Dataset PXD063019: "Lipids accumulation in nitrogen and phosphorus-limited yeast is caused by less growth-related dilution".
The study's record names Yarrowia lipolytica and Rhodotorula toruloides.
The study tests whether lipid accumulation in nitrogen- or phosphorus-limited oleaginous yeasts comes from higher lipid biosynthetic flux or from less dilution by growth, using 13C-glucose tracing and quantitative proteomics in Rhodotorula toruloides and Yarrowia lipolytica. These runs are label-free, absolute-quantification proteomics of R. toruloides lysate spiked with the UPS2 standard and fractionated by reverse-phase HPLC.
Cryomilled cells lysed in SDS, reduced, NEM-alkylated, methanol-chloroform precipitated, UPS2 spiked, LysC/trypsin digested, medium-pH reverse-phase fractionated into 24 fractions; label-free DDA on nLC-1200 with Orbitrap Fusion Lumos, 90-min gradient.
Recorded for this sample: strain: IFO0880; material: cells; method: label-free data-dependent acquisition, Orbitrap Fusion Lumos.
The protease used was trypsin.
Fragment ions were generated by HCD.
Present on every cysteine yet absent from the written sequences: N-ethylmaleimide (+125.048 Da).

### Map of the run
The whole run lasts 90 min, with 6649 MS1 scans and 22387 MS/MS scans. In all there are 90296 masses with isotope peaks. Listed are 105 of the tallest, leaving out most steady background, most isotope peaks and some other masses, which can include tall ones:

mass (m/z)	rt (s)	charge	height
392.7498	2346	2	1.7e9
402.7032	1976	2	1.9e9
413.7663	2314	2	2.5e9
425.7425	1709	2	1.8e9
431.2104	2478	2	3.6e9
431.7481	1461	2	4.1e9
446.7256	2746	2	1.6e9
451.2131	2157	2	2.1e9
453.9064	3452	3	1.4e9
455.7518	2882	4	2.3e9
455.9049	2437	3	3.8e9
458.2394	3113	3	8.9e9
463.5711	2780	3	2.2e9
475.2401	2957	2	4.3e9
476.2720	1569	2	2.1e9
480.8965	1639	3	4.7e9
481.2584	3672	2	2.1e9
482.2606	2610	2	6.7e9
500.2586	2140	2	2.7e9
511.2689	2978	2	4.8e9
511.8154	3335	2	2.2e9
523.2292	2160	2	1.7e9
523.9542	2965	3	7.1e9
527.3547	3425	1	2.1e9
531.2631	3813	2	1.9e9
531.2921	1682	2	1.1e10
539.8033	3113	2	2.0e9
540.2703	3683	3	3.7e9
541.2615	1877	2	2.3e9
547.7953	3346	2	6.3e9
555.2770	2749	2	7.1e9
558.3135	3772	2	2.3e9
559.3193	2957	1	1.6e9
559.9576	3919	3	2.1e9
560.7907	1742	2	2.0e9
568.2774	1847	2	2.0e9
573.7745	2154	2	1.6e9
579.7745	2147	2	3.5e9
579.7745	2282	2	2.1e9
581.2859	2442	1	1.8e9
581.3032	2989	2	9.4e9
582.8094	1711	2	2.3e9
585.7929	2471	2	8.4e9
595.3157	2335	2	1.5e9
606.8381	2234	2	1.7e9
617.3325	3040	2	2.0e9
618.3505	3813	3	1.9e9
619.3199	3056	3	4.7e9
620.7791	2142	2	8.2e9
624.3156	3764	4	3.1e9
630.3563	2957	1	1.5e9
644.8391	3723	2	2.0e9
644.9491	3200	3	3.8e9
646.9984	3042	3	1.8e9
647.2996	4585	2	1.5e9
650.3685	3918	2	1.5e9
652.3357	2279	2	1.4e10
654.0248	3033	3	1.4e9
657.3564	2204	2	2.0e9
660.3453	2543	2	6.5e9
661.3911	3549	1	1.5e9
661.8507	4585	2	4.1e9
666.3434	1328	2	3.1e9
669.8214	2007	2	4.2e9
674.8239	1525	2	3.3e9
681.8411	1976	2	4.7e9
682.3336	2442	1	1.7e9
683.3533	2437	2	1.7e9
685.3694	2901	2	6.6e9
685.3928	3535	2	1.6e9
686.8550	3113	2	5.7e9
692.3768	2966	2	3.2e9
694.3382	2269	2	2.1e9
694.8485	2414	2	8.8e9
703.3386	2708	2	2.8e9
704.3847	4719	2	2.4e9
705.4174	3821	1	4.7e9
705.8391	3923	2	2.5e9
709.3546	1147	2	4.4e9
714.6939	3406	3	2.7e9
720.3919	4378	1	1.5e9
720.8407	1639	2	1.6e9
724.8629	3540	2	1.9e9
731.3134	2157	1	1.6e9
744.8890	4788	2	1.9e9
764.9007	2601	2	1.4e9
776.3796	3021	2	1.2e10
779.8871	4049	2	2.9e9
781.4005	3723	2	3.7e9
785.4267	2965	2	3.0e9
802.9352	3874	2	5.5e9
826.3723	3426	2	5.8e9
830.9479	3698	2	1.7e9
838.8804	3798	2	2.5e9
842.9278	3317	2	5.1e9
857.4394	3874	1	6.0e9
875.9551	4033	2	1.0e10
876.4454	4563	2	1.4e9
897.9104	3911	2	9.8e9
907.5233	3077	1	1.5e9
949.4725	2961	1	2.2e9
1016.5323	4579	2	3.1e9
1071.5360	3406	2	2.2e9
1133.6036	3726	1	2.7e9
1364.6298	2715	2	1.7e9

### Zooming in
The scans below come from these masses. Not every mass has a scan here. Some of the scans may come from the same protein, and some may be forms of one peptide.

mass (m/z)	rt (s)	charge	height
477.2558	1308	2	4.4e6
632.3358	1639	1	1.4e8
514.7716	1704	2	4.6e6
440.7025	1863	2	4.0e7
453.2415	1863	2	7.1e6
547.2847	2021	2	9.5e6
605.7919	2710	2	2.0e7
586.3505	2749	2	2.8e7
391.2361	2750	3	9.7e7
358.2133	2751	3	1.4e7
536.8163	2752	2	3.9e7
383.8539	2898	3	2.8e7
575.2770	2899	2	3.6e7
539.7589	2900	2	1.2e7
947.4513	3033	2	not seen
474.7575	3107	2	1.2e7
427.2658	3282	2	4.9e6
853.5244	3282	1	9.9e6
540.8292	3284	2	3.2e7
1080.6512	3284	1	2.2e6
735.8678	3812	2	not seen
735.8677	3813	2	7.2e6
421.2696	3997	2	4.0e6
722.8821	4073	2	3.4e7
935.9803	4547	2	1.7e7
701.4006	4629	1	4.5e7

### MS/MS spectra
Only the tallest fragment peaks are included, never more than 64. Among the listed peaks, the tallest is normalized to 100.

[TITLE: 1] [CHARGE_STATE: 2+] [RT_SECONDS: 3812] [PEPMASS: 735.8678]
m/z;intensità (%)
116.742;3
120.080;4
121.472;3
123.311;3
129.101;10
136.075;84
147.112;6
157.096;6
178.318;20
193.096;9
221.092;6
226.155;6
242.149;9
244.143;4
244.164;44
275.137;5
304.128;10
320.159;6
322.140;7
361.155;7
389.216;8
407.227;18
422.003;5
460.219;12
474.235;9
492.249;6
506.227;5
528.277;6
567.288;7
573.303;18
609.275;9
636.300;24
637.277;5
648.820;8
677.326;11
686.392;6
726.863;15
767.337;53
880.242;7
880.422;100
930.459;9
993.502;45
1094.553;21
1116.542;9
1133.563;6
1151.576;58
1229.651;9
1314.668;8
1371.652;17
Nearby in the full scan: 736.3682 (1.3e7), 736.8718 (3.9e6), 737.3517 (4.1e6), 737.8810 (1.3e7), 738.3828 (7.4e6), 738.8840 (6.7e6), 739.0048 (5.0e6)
Peak assignments:
y1	147.112
y2	244.164
y3	407.227
y5	636.300
y6	767.337
y7	880.422
y8	993.502
y9	1094.553
y10	1151.576
y12	1371.652
b2	157.096
b3	320.159
y2-18	226.155
y3-18	389.216
y10-18	1133.563
y10-18^2+	567.288
y11-18^2+	648.820
y12-18^2+	677.326
b5-18	460.219
b6-18	573.303
b7-18	686.392
a2	129.101
precursor-18^2+	726.863
internal-GY-28	193.096
internal-GY	221.092
internal-YGT-18	304.128
internal-YGT	322.140
Y immonium	136.075
First choice: VGYGTILMNDYPK
Confidence in the match: almost certain
Alternatives: none close
Protein: Signal peptidase complex catalytic subunit SEC11 (RHTO0S_09e04280g, A0A061B3N9)

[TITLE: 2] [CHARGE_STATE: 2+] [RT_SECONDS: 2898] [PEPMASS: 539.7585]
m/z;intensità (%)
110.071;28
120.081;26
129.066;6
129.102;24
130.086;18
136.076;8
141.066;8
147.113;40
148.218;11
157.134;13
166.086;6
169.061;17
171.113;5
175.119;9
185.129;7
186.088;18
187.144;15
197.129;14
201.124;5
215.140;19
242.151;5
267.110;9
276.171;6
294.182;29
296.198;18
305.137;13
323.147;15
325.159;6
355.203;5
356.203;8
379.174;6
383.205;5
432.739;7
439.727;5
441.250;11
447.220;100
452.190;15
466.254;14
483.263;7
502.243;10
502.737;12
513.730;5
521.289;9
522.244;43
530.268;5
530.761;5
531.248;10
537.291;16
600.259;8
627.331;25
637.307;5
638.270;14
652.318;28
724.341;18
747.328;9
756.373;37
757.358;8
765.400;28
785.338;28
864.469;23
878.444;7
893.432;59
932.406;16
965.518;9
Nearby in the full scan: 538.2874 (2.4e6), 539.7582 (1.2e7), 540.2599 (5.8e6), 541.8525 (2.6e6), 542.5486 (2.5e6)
Peak assignments:
y1	147.113
y2	294.182
y3	441.250
y4	627.331
y5	756.373
y6	893.432
y6^2+	447.220
b2	186.088
b3	323.147
b4	452.190
b5	638.270
b6	785.338
b7	932.406
y1-18	129.102
y1-17	130.086
y2-18	276.171
y7-18^2+	502.243
y7-17^2+	502.737
b2-17	169.061
b3-18	305.137
precursor-17^2+	531.248
internal-HE	267.110
internal-HEWF	600.259
H immonium	110.071
F immonium	120.081
First choice: GQHEWFFK
Confidence in the match: almost certain
Alternatives: none close
Protein: Putative cytoplasm protein (FGENESH: predicted gene_5.238, A0A0K3CE33)

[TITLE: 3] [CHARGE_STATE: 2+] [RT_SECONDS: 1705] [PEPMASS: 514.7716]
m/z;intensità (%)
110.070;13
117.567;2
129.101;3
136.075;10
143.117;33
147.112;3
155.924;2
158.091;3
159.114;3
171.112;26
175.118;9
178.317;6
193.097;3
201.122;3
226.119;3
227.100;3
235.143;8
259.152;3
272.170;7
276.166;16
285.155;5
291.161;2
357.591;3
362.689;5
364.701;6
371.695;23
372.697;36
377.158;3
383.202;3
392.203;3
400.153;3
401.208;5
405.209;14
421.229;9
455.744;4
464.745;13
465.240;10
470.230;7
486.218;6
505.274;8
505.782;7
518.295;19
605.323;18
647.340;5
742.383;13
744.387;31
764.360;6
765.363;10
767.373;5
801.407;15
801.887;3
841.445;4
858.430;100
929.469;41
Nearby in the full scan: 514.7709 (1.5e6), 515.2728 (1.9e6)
Peak assignments:
y1	175.118
y2	276.166
y3	405.209
y4	518.295
y5	647.340
y6	744.387
y6^2+	372.697
y7	801.407
y7^2+	401.208
y8	858.430
y9	929.469
y9^2+	465.240
b2	171.112
b4	285.155
y1-17	158.091
y7-18^2+	392.203
a2	143.117
internal-PE	227.100
First choice: VAGGPELETR
Confidence in the match: almost certain
Alternatives: none close
Protein: BY PROTMAP: gi|342320838|gb|EGU12776.1| Proteophosphoglycan ppg4 [Rhodotorula glutinis ATCC 204091] (FGENESH: predicted gene_5.57, A0A0K3CHH0)

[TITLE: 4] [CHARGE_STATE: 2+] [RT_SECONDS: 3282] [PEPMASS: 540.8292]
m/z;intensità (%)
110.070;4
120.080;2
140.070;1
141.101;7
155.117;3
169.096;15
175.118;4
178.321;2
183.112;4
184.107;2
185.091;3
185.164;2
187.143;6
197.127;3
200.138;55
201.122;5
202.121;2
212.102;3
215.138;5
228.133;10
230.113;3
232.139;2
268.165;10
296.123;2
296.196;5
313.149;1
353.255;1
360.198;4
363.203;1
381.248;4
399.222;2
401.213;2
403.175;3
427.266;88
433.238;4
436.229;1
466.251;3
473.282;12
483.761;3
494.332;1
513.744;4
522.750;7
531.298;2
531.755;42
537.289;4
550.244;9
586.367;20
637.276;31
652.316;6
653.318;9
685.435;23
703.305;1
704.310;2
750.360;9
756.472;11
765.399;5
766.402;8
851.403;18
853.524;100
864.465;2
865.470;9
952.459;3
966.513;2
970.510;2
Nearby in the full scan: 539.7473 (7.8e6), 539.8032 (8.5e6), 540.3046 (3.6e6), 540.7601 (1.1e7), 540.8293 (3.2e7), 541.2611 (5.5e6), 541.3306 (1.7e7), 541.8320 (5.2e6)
Peak assignments:
y1	175.118
y2	232.139
y3	360.198
y4	473.282
y5	586.367
y6	685.435
y7	756.472
y8	853.524
y8^2+	427.266
b2	228.133
a2	200.138
internal-PA-28	141.101
internal-PA	169.096
internal-PAV	268.165
internal-IPAV	381.248
internal-PAVII	494.332
First choice: NIPAVIIQGR
Confidence in the match: almost certain
Alternatives: none close
Protein: Proline iminopeptidase (AAT19DRAFT_8952, A0A2T0AIR6)
Probable co-eluting peptide: QTTLSFCR [z=2] - b2 230.113, y2 403.175, y3 550.244, y4 637.276, y5 750.360, y6 851.403, y7 952.459

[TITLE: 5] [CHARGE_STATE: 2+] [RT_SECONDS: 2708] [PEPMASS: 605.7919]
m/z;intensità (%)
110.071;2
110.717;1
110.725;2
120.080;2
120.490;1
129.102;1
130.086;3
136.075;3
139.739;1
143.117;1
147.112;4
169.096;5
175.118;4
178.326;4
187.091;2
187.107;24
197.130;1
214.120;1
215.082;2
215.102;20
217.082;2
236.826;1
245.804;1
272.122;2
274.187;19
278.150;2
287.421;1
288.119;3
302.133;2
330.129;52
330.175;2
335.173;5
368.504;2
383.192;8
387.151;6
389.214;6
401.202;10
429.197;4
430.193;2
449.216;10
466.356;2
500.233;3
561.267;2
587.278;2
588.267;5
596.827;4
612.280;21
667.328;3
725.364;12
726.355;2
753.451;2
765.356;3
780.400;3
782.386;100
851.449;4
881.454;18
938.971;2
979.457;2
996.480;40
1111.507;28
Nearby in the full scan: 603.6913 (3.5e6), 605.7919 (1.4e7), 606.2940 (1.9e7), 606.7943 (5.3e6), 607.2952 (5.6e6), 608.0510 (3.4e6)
Peak assignments:
y1	147.112
y2	278.150
y3	335.173
y4	449.216
y5	612.280
y6	725.364
y7	782.386
y8	881.454
y9	996.480
y10	1111.507
b2	215.102
b3	330.129
b4	429.197
y1-18	129.102
y1-17	130.086
y7-17	765.356
y9-17	979.457
a2	187.107
a3	302.133
a4	401.202
internal-DVG	272.122
internal-DDVG	387.151
Y immonium	136.075
First choice: VDDVGLYNGMK
Confidence in the match: almost certain
Alternatives: none close
Protein: Signal peptidase complex catalytic subunit SEC11 (RHTO0S_09e04280g, A0A061B3N9)

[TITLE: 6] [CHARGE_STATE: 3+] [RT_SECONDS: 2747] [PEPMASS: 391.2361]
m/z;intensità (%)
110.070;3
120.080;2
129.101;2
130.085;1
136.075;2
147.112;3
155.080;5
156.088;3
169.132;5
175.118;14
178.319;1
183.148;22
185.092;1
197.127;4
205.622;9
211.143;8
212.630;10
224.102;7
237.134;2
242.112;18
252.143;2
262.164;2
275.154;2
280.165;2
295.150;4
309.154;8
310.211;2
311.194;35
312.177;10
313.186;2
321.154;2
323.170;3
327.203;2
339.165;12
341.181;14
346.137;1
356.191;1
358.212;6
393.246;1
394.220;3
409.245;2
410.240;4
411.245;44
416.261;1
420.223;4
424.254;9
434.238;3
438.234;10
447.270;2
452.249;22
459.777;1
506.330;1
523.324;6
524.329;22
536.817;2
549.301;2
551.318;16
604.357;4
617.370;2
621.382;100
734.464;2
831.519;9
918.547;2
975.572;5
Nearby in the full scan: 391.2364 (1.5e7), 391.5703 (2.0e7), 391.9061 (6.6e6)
Peak assignments:
y1	175.118
y2	312.177
y3	411.245
y4	524.329
y5	621.382
y5^2+	311.194
y6	734.464
y7	831.519
y7^2+	416.261
y8	918.547
y8^2+	459.777
y9	975.572
y10^2+	536.817
y10^3+	358.212
b2	197.127
b4	341.181
b5	438.234
b6	551.318
y2-17	295.150
y3-17	394.220
y5-17	604.357
b4-18	323.170
b5-18	420.223
a2	169.132
a4	313.186
a5	410.240
a6	523.324
internal-PG	155.080
internal-PI-28	183.148
internal-SP	185.092
internal-PI	211.143
internal-PGS-18	224.102
internal-VH	237.134
internal-PGS	242.112
internal-PIV	310.211
internal-PGSP	339.165
internal-PIVH	447.270
internal-PGSPI	452.249
internal-PGSPIP	549.301
H immonium	110.070
First choice: VPGSPIPIVHR
Confidence in the match: almost certain
Alternatives: none close
Protein: Signal peptidase complex catalytic subunit SEC11 (RHTO0S_09e04280g, A0A061B3N9)

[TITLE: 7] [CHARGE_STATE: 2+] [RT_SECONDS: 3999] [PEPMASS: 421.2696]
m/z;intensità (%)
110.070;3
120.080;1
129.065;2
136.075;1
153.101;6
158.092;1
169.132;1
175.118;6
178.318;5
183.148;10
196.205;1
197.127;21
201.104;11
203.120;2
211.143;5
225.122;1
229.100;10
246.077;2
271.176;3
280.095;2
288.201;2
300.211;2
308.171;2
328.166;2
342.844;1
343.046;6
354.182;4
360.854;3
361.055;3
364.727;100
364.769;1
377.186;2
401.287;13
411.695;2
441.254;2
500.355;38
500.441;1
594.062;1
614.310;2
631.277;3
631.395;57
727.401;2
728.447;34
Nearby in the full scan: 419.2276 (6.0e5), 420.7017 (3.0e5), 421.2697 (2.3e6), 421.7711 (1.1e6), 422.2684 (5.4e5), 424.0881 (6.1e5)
Peak assignments:
y1	175.118
y2	288.201
y3	401.287
y4	500.355
y5	631.395
y6	728.447
y6^2+	364.727
b2	211.143
b4	441.254
y1-17	158.092
y2-17	271.176
a2	183.148
internal-PM-28	201.104
internal-PM	229.100
internal-PMV	328.166
First choice: LPMVLLR
Confidence in the match: almost certain
Alternatives: none close
Protein: non-specific serine/threonine protein kinase (AAT19DRAFT_11164, A0A2S9ZXD3)

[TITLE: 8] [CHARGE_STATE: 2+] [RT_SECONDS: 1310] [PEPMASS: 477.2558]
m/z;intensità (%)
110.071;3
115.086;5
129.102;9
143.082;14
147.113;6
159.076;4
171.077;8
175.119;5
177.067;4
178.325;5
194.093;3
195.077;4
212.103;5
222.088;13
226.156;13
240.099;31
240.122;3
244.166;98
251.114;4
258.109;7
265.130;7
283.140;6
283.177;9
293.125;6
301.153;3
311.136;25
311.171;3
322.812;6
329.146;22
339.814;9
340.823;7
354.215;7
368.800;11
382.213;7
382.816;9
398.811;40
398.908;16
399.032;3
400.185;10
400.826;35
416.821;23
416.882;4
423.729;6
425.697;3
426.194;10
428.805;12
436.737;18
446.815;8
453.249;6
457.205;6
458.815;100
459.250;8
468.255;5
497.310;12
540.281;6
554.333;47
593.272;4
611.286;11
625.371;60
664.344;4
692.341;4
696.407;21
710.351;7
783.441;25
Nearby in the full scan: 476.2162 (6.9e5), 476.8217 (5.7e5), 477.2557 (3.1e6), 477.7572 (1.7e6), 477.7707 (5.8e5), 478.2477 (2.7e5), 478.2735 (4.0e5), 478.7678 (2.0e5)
Peak assignments: no ion series assigned
First choice: no reliable match

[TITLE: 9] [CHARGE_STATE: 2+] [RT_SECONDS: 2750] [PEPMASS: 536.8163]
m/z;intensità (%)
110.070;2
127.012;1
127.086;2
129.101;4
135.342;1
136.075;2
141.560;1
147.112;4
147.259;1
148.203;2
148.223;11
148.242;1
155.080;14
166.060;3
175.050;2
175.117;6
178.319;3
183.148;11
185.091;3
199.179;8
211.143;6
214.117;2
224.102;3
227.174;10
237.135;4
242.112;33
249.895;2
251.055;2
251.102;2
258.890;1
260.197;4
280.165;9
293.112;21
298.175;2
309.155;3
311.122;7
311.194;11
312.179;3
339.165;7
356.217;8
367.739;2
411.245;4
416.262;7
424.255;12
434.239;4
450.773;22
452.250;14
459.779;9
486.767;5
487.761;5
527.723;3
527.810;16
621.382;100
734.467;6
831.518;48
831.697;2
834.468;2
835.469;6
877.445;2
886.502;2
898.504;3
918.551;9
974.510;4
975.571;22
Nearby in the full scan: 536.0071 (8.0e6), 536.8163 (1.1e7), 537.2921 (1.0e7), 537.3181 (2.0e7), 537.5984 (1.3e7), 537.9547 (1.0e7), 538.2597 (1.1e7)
Compared with scan 6, this peptide measures about 99.07 Da lighter. The two peak together, so the shorter may have broken off the longer in the ion source. The peaks in common include scan 6's y5, y5^2+, y6, y7, y7^2+, y8, y8^2+ and y9. Moved by the same mass: that scan's b4 to 242.112 (b3 here), b5 to 339.165 (b4 here), b6 to 452.250 (b5 here).
Peak assignments:
y1	175.117
y2	312.179
y3	411.245
y5	621.382
y5^2+	311.194
y6	734.467
y6^2+	367.739
y7	831.518
y7^2+	416.262
y8	918.551
y8^2+	459.779
y9	975.571
b2	155.080
b3	242.112
b4	339.165
b5	452.250
b9	898.504
y8-18^2+	450.773
b3-18	224.102
b5-18	434.239
a2	127.086
a3	214.117
a5	424.255
precursor-18^2+	527.810
internal-PI-28	183.148
internal-SP	185.091
internal-PI	211.143
internal-VH	237.135
internal-SPI-18	280.165
internal-SPI	298.175
H immonium	110.070
First choice: PGSPIPIVHR
Confidence in the match: almost certain
Alternatives: none close
Protein: Signal peptidase complex catalytic subunit SEC11 (RHTO0S_09e04280g, A0A061B3N9)

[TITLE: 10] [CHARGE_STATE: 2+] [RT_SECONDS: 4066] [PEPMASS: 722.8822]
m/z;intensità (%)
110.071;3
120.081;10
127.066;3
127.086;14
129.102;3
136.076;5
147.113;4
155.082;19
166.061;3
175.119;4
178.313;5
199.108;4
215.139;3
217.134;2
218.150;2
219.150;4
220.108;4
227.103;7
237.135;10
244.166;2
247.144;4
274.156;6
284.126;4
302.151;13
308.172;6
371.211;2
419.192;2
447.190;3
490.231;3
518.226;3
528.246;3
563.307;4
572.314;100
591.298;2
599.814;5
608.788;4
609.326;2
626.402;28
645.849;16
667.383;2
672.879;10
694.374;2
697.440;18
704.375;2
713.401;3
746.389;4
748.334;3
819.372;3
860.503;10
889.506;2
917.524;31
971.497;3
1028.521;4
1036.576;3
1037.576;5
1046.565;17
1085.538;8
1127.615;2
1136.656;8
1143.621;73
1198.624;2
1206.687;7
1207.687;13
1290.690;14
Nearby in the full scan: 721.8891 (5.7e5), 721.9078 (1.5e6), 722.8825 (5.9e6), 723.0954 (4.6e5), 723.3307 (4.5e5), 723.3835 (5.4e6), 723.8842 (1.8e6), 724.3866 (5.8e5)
Peak assignments:
y1	175.119
y6	626.402
y7	697.440
y8	860.503
y9	917.524
y10	1046.565
y11	1143.621
y11^2+	572.314
y12	1290.690
y12^2+	645.849
y13^2+	694.374
b2	155.082
b3	302.151
b5	528.246
b7	748.334
b8	819.372
y11-18^2+	563.307
a2	127.086
a3	274.156
internal-PE-28	199.108
internal-PE	227.103
internal-PEG	284.126
internal-PEGY	447.190
internal-PEGYA	518.226
F immonium	120.081
Y immonium	136.076
First choice: GPFPEGYAPAGIIR
Confidence in the match: more likely than not
Alternatives: GPFPEGYAPAGILR, less likely
These differ only by I and L, which have the same mass.
Protein: Putative cytoplasm protein (FGENESH: predicted gene_5.238, A0A0K3CE33)

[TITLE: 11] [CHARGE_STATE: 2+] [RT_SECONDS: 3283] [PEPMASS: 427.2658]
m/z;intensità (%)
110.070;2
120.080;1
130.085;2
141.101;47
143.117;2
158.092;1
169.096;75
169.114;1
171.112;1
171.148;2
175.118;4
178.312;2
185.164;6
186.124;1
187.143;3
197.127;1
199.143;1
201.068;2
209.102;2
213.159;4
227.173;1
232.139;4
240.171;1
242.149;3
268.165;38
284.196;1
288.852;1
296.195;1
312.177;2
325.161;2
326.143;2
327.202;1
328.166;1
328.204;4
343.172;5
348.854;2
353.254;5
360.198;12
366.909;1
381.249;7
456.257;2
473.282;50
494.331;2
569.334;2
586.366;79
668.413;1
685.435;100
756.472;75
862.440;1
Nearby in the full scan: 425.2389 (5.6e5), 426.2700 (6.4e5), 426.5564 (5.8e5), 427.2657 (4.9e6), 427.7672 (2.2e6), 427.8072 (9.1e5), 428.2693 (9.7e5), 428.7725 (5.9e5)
Relative to scan 4, the neutral mass is about 227.13 Da lighter. The two peak together, so the shorter may have broken off the longer in the ion source. The peaks in common include scan 4's y1, y2, y3, y4, y5, y6 and y7.
Peak assignments:
y1	175.118
y2	232.139
y3	360.198
y4	473.282
y5	586.366
y6	685.435
y7	756.472
b2	169.096
b3	268.165
b4	381.249
b5	494.331
y1-17	158.092
y3-17	343.172
y4-17	456.257
y5-17	569.334
y6-17	668.413
a2	141.101
a3	240.171
a4	353.254
internal-AV-28	143.117
internal-AV	171.112
internal-VI-28	185.164
internal-VI	213.159
internal-II	227.173
internal-IQ	242.149
internal-AVI	284.196
First choice: PAVIIQGR
Confidence in the match: almost certain
Alternatives: none close
Protein: Proline iminopeptidase (AAT19DRAFT_8952, A0A2T0AIR6)

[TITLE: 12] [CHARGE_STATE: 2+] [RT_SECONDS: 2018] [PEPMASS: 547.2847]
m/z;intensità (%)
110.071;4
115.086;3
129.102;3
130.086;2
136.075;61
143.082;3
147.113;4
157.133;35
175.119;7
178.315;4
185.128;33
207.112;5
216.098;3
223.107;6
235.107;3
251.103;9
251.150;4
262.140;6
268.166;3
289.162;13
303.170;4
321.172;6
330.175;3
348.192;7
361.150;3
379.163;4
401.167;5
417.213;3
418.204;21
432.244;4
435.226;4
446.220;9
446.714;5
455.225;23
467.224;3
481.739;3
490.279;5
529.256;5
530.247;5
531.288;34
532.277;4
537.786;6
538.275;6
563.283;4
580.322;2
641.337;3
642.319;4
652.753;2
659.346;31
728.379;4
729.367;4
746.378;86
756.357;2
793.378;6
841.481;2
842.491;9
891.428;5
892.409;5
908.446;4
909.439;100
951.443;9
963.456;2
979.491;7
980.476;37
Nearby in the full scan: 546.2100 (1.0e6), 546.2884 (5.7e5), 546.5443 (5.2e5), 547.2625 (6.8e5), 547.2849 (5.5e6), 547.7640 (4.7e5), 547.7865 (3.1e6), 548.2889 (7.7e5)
Peak assignments:
y1	175.119
y2	289.162
y3	418.204
y4	531.288
y5	659.346
y5^2+	330.175
y6	746.378
y7	909.439
y7^2+	455.225
y8	980.476
b2	185.128
b3	348.192
b4	435.226
b5	563.283
y5-18	641.337
y5-17	642.319
y5-18^2+	321.172
y7-18	891.428
y7-17	892.409
y7-18^2+	446.220
y7-17^2+	446.714
y8-17	963.456
y8-18^2+	481.739
b4-18	417.213
a2	157.133
precursor-18^2+	538.275
internal-AY-28	207.112
internal-SQ	216.098
internal-YS-28	223.107
internal-AY	235.107
internal-YS	251.103
internal-YSQ-18	361.150
internal-YSQ	379.163
Y immonium	136.075
First choice: LAYSQIENR
Confidence in the match: almost certain
Alternatives: none close
Protein: Putative cytoplasm protein (FGENESH: predicted gene_5.238, A0A0K3CE33)

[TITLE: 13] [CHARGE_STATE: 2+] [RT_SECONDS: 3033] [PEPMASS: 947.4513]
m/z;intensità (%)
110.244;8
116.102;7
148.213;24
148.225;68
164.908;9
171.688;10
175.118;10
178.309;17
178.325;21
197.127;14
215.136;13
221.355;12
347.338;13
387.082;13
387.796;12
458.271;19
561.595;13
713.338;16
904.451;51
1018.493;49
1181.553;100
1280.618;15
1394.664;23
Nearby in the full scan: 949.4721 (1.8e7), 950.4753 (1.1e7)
Peak assignments:
y1	175.118
y4	458.271
y8	904.451
y9	1018.493
y10	1181.553
y11	1280.618
y12	1394.664
b6	713.338
a2	215.136
internal-PV	197.127
First choice: ELEQNVYNGPYESPVR
Confidence in the match: highly likely
Alternatives: none close
Protein: L-lactate dehydrogenase (cytochrome) (AAT19DRAFT_14950, A0A2T0A995)

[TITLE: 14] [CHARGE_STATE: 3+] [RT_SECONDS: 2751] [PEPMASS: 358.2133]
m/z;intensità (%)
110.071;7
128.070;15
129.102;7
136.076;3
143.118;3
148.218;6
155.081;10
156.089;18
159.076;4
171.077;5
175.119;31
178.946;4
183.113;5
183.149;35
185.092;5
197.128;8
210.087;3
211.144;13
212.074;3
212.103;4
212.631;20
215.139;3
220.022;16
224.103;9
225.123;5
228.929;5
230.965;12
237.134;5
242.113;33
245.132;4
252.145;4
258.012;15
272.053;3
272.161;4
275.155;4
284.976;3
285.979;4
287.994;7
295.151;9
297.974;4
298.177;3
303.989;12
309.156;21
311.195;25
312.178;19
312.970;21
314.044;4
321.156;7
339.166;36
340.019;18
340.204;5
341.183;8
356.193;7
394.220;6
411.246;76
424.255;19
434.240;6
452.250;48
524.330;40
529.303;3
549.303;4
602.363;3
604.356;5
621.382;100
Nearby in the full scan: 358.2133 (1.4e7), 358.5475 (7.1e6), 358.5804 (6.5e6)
Same neutral mass as scan 9, at another charge and at about the same time. Shared peaks include scan 9's b3, b4, b5, y1, y2, y3, y5 and y5^2+.
Peak assignments:
y1	175.119
y2	312.178
y3	411.246
y4	524.330
y5	621.382
y5^2+	311.195
b2	155.081
b3	242.113
b4	339.166
b5	452.250
b6	549.303
y2-17	295.151
y3-17	394.220
y5-17	604.356
b3-18	224.103
b4-18	321.156
b5-18	434.240
a5	424.255
internal-PI-28	183.149
internal-SP	185.092
internal-PI	211.144
internal-VH	237.134
internal-SPI	298.177
H immonium	110.071
First choice: PGSPIPIVHR
Confidence in the match: almost certain
Alternatives: none close
Protein: Signal peptidase complex catalytic subunit SEC11 (RHTO0S_09e04280g, A0A061B3N9)

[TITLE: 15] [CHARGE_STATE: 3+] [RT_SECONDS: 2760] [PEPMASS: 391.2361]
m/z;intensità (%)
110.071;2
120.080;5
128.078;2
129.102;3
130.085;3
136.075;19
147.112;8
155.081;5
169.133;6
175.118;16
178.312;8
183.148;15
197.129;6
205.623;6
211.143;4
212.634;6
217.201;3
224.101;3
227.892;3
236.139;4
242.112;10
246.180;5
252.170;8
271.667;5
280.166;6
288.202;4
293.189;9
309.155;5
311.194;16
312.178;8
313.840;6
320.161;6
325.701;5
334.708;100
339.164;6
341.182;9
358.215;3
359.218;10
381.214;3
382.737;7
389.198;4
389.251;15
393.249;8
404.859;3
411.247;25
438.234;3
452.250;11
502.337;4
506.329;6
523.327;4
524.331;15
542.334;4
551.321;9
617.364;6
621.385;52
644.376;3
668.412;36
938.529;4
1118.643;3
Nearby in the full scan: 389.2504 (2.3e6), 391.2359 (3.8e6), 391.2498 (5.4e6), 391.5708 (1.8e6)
Same precursor as scan 6 and at about the same time. Shared peaks include that scan's b6, y1, y2, y3, y4, y5, y5^2+ and y10^3+.
Peak assignments:
y1	175.118
y2	312.178
y3	411.247
y4	524.331
y5	621.385
y5^2+	311.194
y10^3+	358.215
b2	197.129
b4	341.182
b5	438.234
b6	551.321
b3-18	236.139
a2	169.133
a6	523.327
internal-PGS-18	224.101
internal-PGS	242.112
internal-PGSP	339.164
internal-PGSPI	452.250
H immonium	110.071
First choice: VPGSPIPIVHR
Confidence in the match: almost certain
Alternatives: none close
Protein: Signal peptidase complex catalytic subunit SEC11 (RHTO0S_09e04280g, A0A061B3N9)

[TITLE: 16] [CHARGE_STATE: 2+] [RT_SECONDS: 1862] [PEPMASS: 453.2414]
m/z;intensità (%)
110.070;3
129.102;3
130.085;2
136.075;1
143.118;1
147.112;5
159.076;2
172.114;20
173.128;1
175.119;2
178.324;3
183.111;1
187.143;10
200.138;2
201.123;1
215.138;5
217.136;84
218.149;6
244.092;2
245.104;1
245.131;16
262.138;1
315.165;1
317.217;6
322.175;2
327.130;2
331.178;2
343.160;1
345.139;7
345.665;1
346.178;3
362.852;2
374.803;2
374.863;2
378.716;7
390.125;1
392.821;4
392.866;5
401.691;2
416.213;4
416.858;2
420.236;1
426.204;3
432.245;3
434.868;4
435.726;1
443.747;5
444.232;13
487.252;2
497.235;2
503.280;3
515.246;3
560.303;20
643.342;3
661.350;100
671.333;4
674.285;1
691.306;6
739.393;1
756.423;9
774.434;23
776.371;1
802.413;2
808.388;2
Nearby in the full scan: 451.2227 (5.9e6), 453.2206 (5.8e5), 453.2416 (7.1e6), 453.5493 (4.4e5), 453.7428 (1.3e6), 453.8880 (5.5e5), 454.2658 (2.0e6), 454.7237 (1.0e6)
Peak assignments:
y1	147.112
y2	218.149
y3	317.217
y4	432.245
y5	503.280
y6	560.303
y7	661.350
y7^2+	331.178
y8	774.434
b2	245.131
b3	346.178
y1-18	129.102
y1-17	130.085
y2-18	200.138
y2-17	201.123
y7-18	643.342
y7-18^2+	322.175
y8-18	756.423
y8-18^2+	378.716
a2	217.136
precursor-18^2+	444.232
internal-TG	159.076
internal-LT-28	187.143
internal-LT	215.138
internal-GAD	244.092
internal-GADV	343.160
internal-TGAD	345.139
First choice: MLTGADVAK
Confidence in the match: almost certain
Alternatives: none close
Protein: L-lactate dehydrogenase (cytochrome) (AAT19DRAFT_14950, A0A2T0A995)

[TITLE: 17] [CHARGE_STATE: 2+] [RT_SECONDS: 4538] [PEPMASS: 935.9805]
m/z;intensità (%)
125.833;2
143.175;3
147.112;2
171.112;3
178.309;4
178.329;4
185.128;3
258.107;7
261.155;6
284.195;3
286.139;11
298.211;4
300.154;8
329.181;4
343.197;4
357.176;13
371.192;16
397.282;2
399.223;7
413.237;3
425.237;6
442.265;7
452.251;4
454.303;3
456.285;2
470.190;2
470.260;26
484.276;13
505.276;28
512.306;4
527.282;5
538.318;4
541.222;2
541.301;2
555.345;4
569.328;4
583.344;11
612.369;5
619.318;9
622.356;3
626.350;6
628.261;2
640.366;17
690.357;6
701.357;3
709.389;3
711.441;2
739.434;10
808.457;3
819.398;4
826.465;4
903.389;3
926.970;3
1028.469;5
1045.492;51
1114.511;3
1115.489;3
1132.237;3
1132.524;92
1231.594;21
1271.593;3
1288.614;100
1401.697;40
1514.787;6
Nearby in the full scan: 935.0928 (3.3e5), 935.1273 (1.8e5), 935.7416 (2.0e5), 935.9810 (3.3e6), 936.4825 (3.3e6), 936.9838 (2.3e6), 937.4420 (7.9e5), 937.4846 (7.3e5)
Peak assignments:
y1	147.112
y2	261.155
y4	505.276
y5	619.318
y6	690.357
y7	819.398
y9	1045.492
y10	1132.524
y11	1231.594
y12	1288.614
y13	1401.697
y13^2+	701.357
y14	1514.787
b2	171.112
b3	286.139
b4	357.176
b5	470.260
b6	583.344
b7	640.366
b8	739.434
b9	826.465
y9-17	1028.469
y10-18	1114.511
y10-17	1115.489
y12-17	1271.593
b5-18	452.251
b7-18	622.356
b9-18	808.457
a4	329.181
a5	442.265
a6	555.345
a7	612.369
a8	711.441
precursor-18^2+	926.970
internal-AL	185.128
internal-ADA	258.107
internal-LLG	284.195
internal-ALL	298.211
internal-DAL	300.154
internal-ADAL	371.192
internal-DALL	413.237
internal-PEEAN	541.222
First choice: VADALLGVSPEEANPFNK
Confidence in the match: almost certain
Alternatives: none close
Protein: Endoplasmic reticulum junction formation protein lunapark (FGENESH: predicted gene_2.153, A0A0K3C8D3)

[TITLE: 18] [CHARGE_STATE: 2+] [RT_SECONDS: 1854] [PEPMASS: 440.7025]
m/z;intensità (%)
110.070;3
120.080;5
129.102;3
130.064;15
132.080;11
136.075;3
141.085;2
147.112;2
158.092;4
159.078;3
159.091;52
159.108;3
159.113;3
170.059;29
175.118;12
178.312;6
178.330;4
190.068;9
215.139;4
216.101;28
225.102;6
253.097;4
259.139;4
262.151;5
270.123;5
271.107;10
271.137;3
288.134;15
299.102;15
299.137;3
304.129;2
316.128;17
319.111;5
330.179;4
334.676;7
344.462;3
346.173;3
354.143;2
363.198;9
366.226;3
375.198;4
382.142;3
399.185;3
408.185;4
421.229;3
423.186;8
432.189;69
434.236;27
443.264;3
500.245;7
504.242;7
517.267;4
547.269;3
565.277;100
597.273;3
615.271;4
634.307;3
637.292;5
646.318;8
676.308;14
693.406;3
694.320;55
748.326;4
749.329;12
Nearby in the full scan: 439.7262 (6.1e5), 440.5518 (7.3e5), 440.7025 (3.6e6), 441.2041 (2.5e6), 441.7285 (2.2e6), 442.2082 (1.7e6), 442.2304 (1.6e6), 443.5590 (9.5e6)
Peak assignments:
y1	175.118
y2	262.151
y3	363.198
y4	434.236
y5	565.277
y6	694.320
b2	316.128
y1-17	158.092
y3-17	346.173
y5-18	547.269
y6-18	676.308
a2	288.134
precursor-17^2+	432.189
W immonium	159.091
First choice: WEMATSR
Confidence in the match: almost certain
Alternatives: none close
Protein: Proline iminopeptidase (AAT19DRAFT_8952, A0A2T0AIR6)

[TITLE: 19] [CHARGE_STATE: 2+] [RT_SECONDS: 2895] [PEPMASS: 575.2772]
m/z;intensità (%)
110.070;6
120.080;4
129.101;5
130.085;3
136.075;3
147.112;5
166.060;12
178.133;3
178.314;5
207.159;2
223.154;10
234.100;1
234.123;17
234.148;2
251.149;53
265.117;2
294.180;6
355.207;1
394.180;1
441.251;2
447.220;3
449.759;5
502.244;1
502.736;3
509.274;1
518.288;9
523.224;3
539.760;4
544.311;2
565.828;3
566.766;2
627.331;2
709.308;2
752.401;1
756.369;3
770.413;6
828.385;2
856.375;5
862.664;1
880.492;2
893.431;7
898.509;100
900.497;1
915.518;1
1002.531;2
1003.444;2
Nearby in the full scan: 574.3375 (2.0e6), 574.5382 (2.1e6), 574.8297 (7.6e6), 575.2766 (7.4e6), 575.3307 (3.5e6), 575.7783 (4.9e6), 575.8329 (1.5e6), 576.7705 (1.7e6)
Against scan 2, the neutral mass is about 71.04 Da heavier. The two peak together, so the shorter may have broken off the longer in the ion source. Shared peaks include scan 2's y1, y2, y3, y4, y5, y6 and y6^2+. Shifted by that mass: scan 2's b3 to 394.180 (b4 here), b4 to 523.224 (b5 here), b5 to 709.308 (b6 here), b6 to 856.375 (b7 here), b7 to 1003.444 (b8 here).
Peak assignments:
y1	147.112
y2	294.180
y3	441.251
y4	627.331
y5	756.369
y6	893.431
y6^2+	447.220
y8^2+	539.760
b4	394.180
b5	523.224
b6	709.308
b7	856.375
b8	1003.444
y1-18	129.101
y1-17	130.085
y7-18^2+	502.244
y7-17^2+	502.736
a7	828.385
precursor-17^2+	566.766
H immonium	110.070
F immonium	120.080
First choice: AGQHEWFFK
Confidence in the match: almost certain
Alternatives: none close
Protein: Putative cytoplasm protein (FGENESH: predicted gene_5.238, A0A0K3CE33)

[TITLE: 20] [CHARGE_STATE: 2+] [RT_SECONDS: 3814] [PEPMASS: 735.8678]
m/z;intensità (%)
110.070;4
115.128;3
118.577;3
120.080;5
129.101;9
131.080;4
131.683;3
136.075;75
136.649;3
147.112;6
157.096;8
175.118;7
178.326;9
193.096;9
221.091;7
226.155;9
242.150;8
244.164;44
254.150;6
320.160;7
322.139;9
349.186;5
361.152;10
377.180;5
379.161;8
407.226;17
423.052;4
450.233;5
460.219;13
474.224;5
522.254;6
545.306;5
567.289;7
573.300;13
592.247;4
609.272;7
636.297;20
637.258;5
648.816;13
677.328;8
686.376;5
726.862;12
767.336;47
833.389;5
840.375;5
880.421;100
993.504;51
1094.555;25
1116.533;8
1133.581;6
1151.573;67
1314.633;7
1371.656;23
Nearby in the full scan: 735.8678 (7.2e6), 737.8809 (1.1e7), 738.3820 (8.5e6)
The same precursor as scan 1 and at about the same time. Shared peaks include scan 1's y3, y5, y6, y7, y8, y9, y10 and y12.
Peak assignments:
y1	147.112
y2	244.164
y3	407.226
y4	522.254
y5	636.297
y6	767.336
y7	880.421
y8	993.504
y9	1094.555
y10	1151.573
y11	1314.633
y12	1371.656
b2	157.096
b3	320.160
b4	377.180
y2-18	226.155
y10-18^2+	567.289
y11-18^2+	648.816
y12-18^2+	677.328
b5-18	460.219
b6-18	573.300
a2	129.101
a4	349.186
precursor-18^2+	726.862
internal-GY-28	193.096
internal-GY	221.091
internal-YGT	322.139
internal-GYGT	379.161
Y immonium	136.075
First choice: VGYGTILMNDYPK
Confidence in the match: almost certain
Alternatives: none close
Protein: Signal peptidase complex catalytic subunit SEC11 (RHTO0S_09e04280g, A0A061B3N9)

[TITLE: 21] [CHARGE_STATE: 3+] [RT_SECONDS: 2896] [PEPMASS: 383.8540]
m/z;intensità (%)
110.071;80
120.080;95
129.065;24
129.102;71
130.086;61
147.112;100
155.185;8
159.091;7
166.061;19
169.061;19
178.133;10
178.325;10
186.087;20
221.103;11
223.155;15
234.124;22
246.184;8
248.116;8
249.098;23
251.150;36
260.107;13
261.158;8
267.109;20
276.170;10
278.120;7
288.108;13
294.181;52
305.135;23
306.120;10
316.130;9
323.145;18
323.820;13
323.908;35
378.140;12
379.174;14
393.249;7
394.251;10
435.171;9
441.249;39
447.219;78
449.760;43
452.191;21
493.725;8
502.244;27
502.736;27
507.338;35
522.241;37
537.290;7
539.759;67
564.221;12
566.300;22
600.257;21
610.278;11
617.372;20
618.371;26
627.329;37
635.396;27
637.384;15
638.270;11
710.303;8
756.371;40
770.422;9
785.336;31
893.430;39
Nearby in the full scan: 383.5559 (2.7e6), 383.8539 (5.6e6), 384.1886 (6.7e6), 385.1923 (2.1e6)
Same neutral mass as scan 19, in a different charge state and at about the same time. Recurring here: scan 19's y1, y2, y3, y4, y5, y6, y6^2+ and y8^2+.
Peak assignments:
y1	147.112
y2	294.181
y3	441.249
y4	627.329
y5	756.371
y6	893.430
y6^2+	447.219
y8^2+	539.759
b2	129.065
y1-18	129.102
y1-17	130.086
y2-18	276.170
y7-18^2+	502.244
y7-17^2+	502.736
internal-GQ	186.087
internal-HE-18	249.098
internal-HE	267.109
internal-EW	316.130
internal-GQH	323.145
internal-GQHE	452.191
internal-HEWF	600.257
H immonium	110.071
F immonium	120.080
W immonium	159.091
First choice: AGQHEWFFK
Confidence in the match: almost certain
Alternatives: none close
Protein: Putative cytoplasm protein (FGENESH: predicted gene_5.238, A0A0K3CE33)

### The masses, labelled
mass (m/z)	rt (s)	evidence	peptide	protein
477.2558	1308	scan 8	no label	-
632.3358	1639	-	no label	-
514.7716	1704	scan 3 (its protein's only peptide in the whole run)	VAGGPELETR	BY PROTMAP: gi|342320838|gb|EGU12776.1| Proteophosphoglycan ppg4 [Rhodotorula glutinis ATCC 204091] (A0A0K3CHH0) (rests on one peptide)
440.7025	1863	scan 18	WEMATSR	Proline iminopeptidase (A0A2T0AIR6)
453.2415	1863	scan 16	MLTGADVAK	L-lactate dehydrogenase (cytochrome) (A0A2T0A995)
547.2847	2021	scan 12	LAYSQIENR	Putative cytoplasm protein (A0A0K3CE33)
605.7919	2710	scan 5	VDDVGLYNGMK	Signal peptidase complex catalytic subunit SEC11 (A0A061B3N9)
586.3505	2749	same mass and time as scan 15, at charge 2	VPGSPIPIVHR	Signal peptidase complex catalytic subunit SEC11 (A0A061B3N9)
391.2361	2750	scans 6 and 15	VPGSPIPIVHR	Signal peptidase complex catalytic subunit SEC11 (A0A061B3N9)
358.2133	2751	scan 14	PGSPIPIVHR	Signal peptidase complex catalytic subunit SEC11 (A0A061B3N9)
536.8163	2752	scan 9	PGSPIPIVHR	Signal peptidase complex catalytic subunit SEC11 (A0A061B3N9)
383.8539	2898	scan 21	AGQHEWFFK	Putative cytoplasm protein (A0A0K3CE33)
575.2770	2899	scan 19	AGQHEWFFK	Putative cytoplasm protein (A0A0K3CE33)
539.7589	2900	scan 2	GQHEWFFK	Putative cytoplasm protein (A0A0K3CE33)
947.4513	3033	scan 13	ELEQNVYNGPYESPVR	L-lactate dehydrogenase (cytochrome) (A0A2T0A995)
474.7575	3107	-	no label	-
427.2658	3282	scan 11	PAVIIQGR	Proline iminopeptidase (A0A2T0AIR6)
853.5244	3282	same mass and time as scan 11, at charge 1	PAVIIQGR	Proline iminopeptidase (A0A2T0AIR6)
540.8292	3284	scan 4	NIPAVIIQGR	Proline iminopeptidase (A0A2T0AIR6)
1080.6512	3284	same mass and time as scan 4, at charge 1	NIPAVIIQGR	Proline iminopeptidase (A0A2T0AIR6)
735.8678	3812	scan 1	VGYGTILMNDYPK	Signal peptidase complex catalytic subunit SEC11 (A0A061B3N9)
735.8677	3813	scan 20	VGYGTILMNDYPK	Signal peptidase complex catalytic subunit SEC11 (A0A061B3N9)
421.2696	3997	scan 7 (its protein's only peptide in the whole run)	LPMVLLR	non-specific serine/threonine protein kinase (A0A2S9ZXD3) (rests on one peptide)
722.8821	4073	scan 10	GPFPEGYAPAGIIR (I or L uncertain)	Putative cytoplasm protein (A0A0K3CE33)
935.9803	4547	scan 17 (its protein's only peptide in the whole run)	VADALLGVSPEEANPFNK	Endoplasmic reticulum junction formation protein lunapark (A0A0K3C8D3) (rests on one peptide)
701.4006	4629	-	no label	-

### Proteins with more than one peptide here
- Scans 1, 5, 6, 9, 14, 15 and 20: 4 peptides of Signal peptidase complex catalytic subunit SEC11 (RHTO0S_09e04280g, A0A061B3N9). These scans cover residues 86-96, 120-130 and 148-160 of its 178 residues.
- Scans 2, 10, 12, 19 and 21: 4 peptides of Putative cytoplasm protein (FGENESH: predicted gene_5.238, A0A0K3CE33). These scans cover residues 350-358, 410-418 and 563-576 of its 767 residues.
- Scans 4, 11 and 18: 3 peptides of Proline iminopeptidase (AAT19DRAFT_8952, A0A2T0AIR6). These scans cover residues 230-236 and 286-295 of its 347 residues.
- Scans 13 and 16: 2 peptides of L-lactate dehydrogenase (cytochrome) (AAT19DRAFT_14950, A0A2T0A995). These scans cover residues 1-9 and 473-488 of its 493 residues.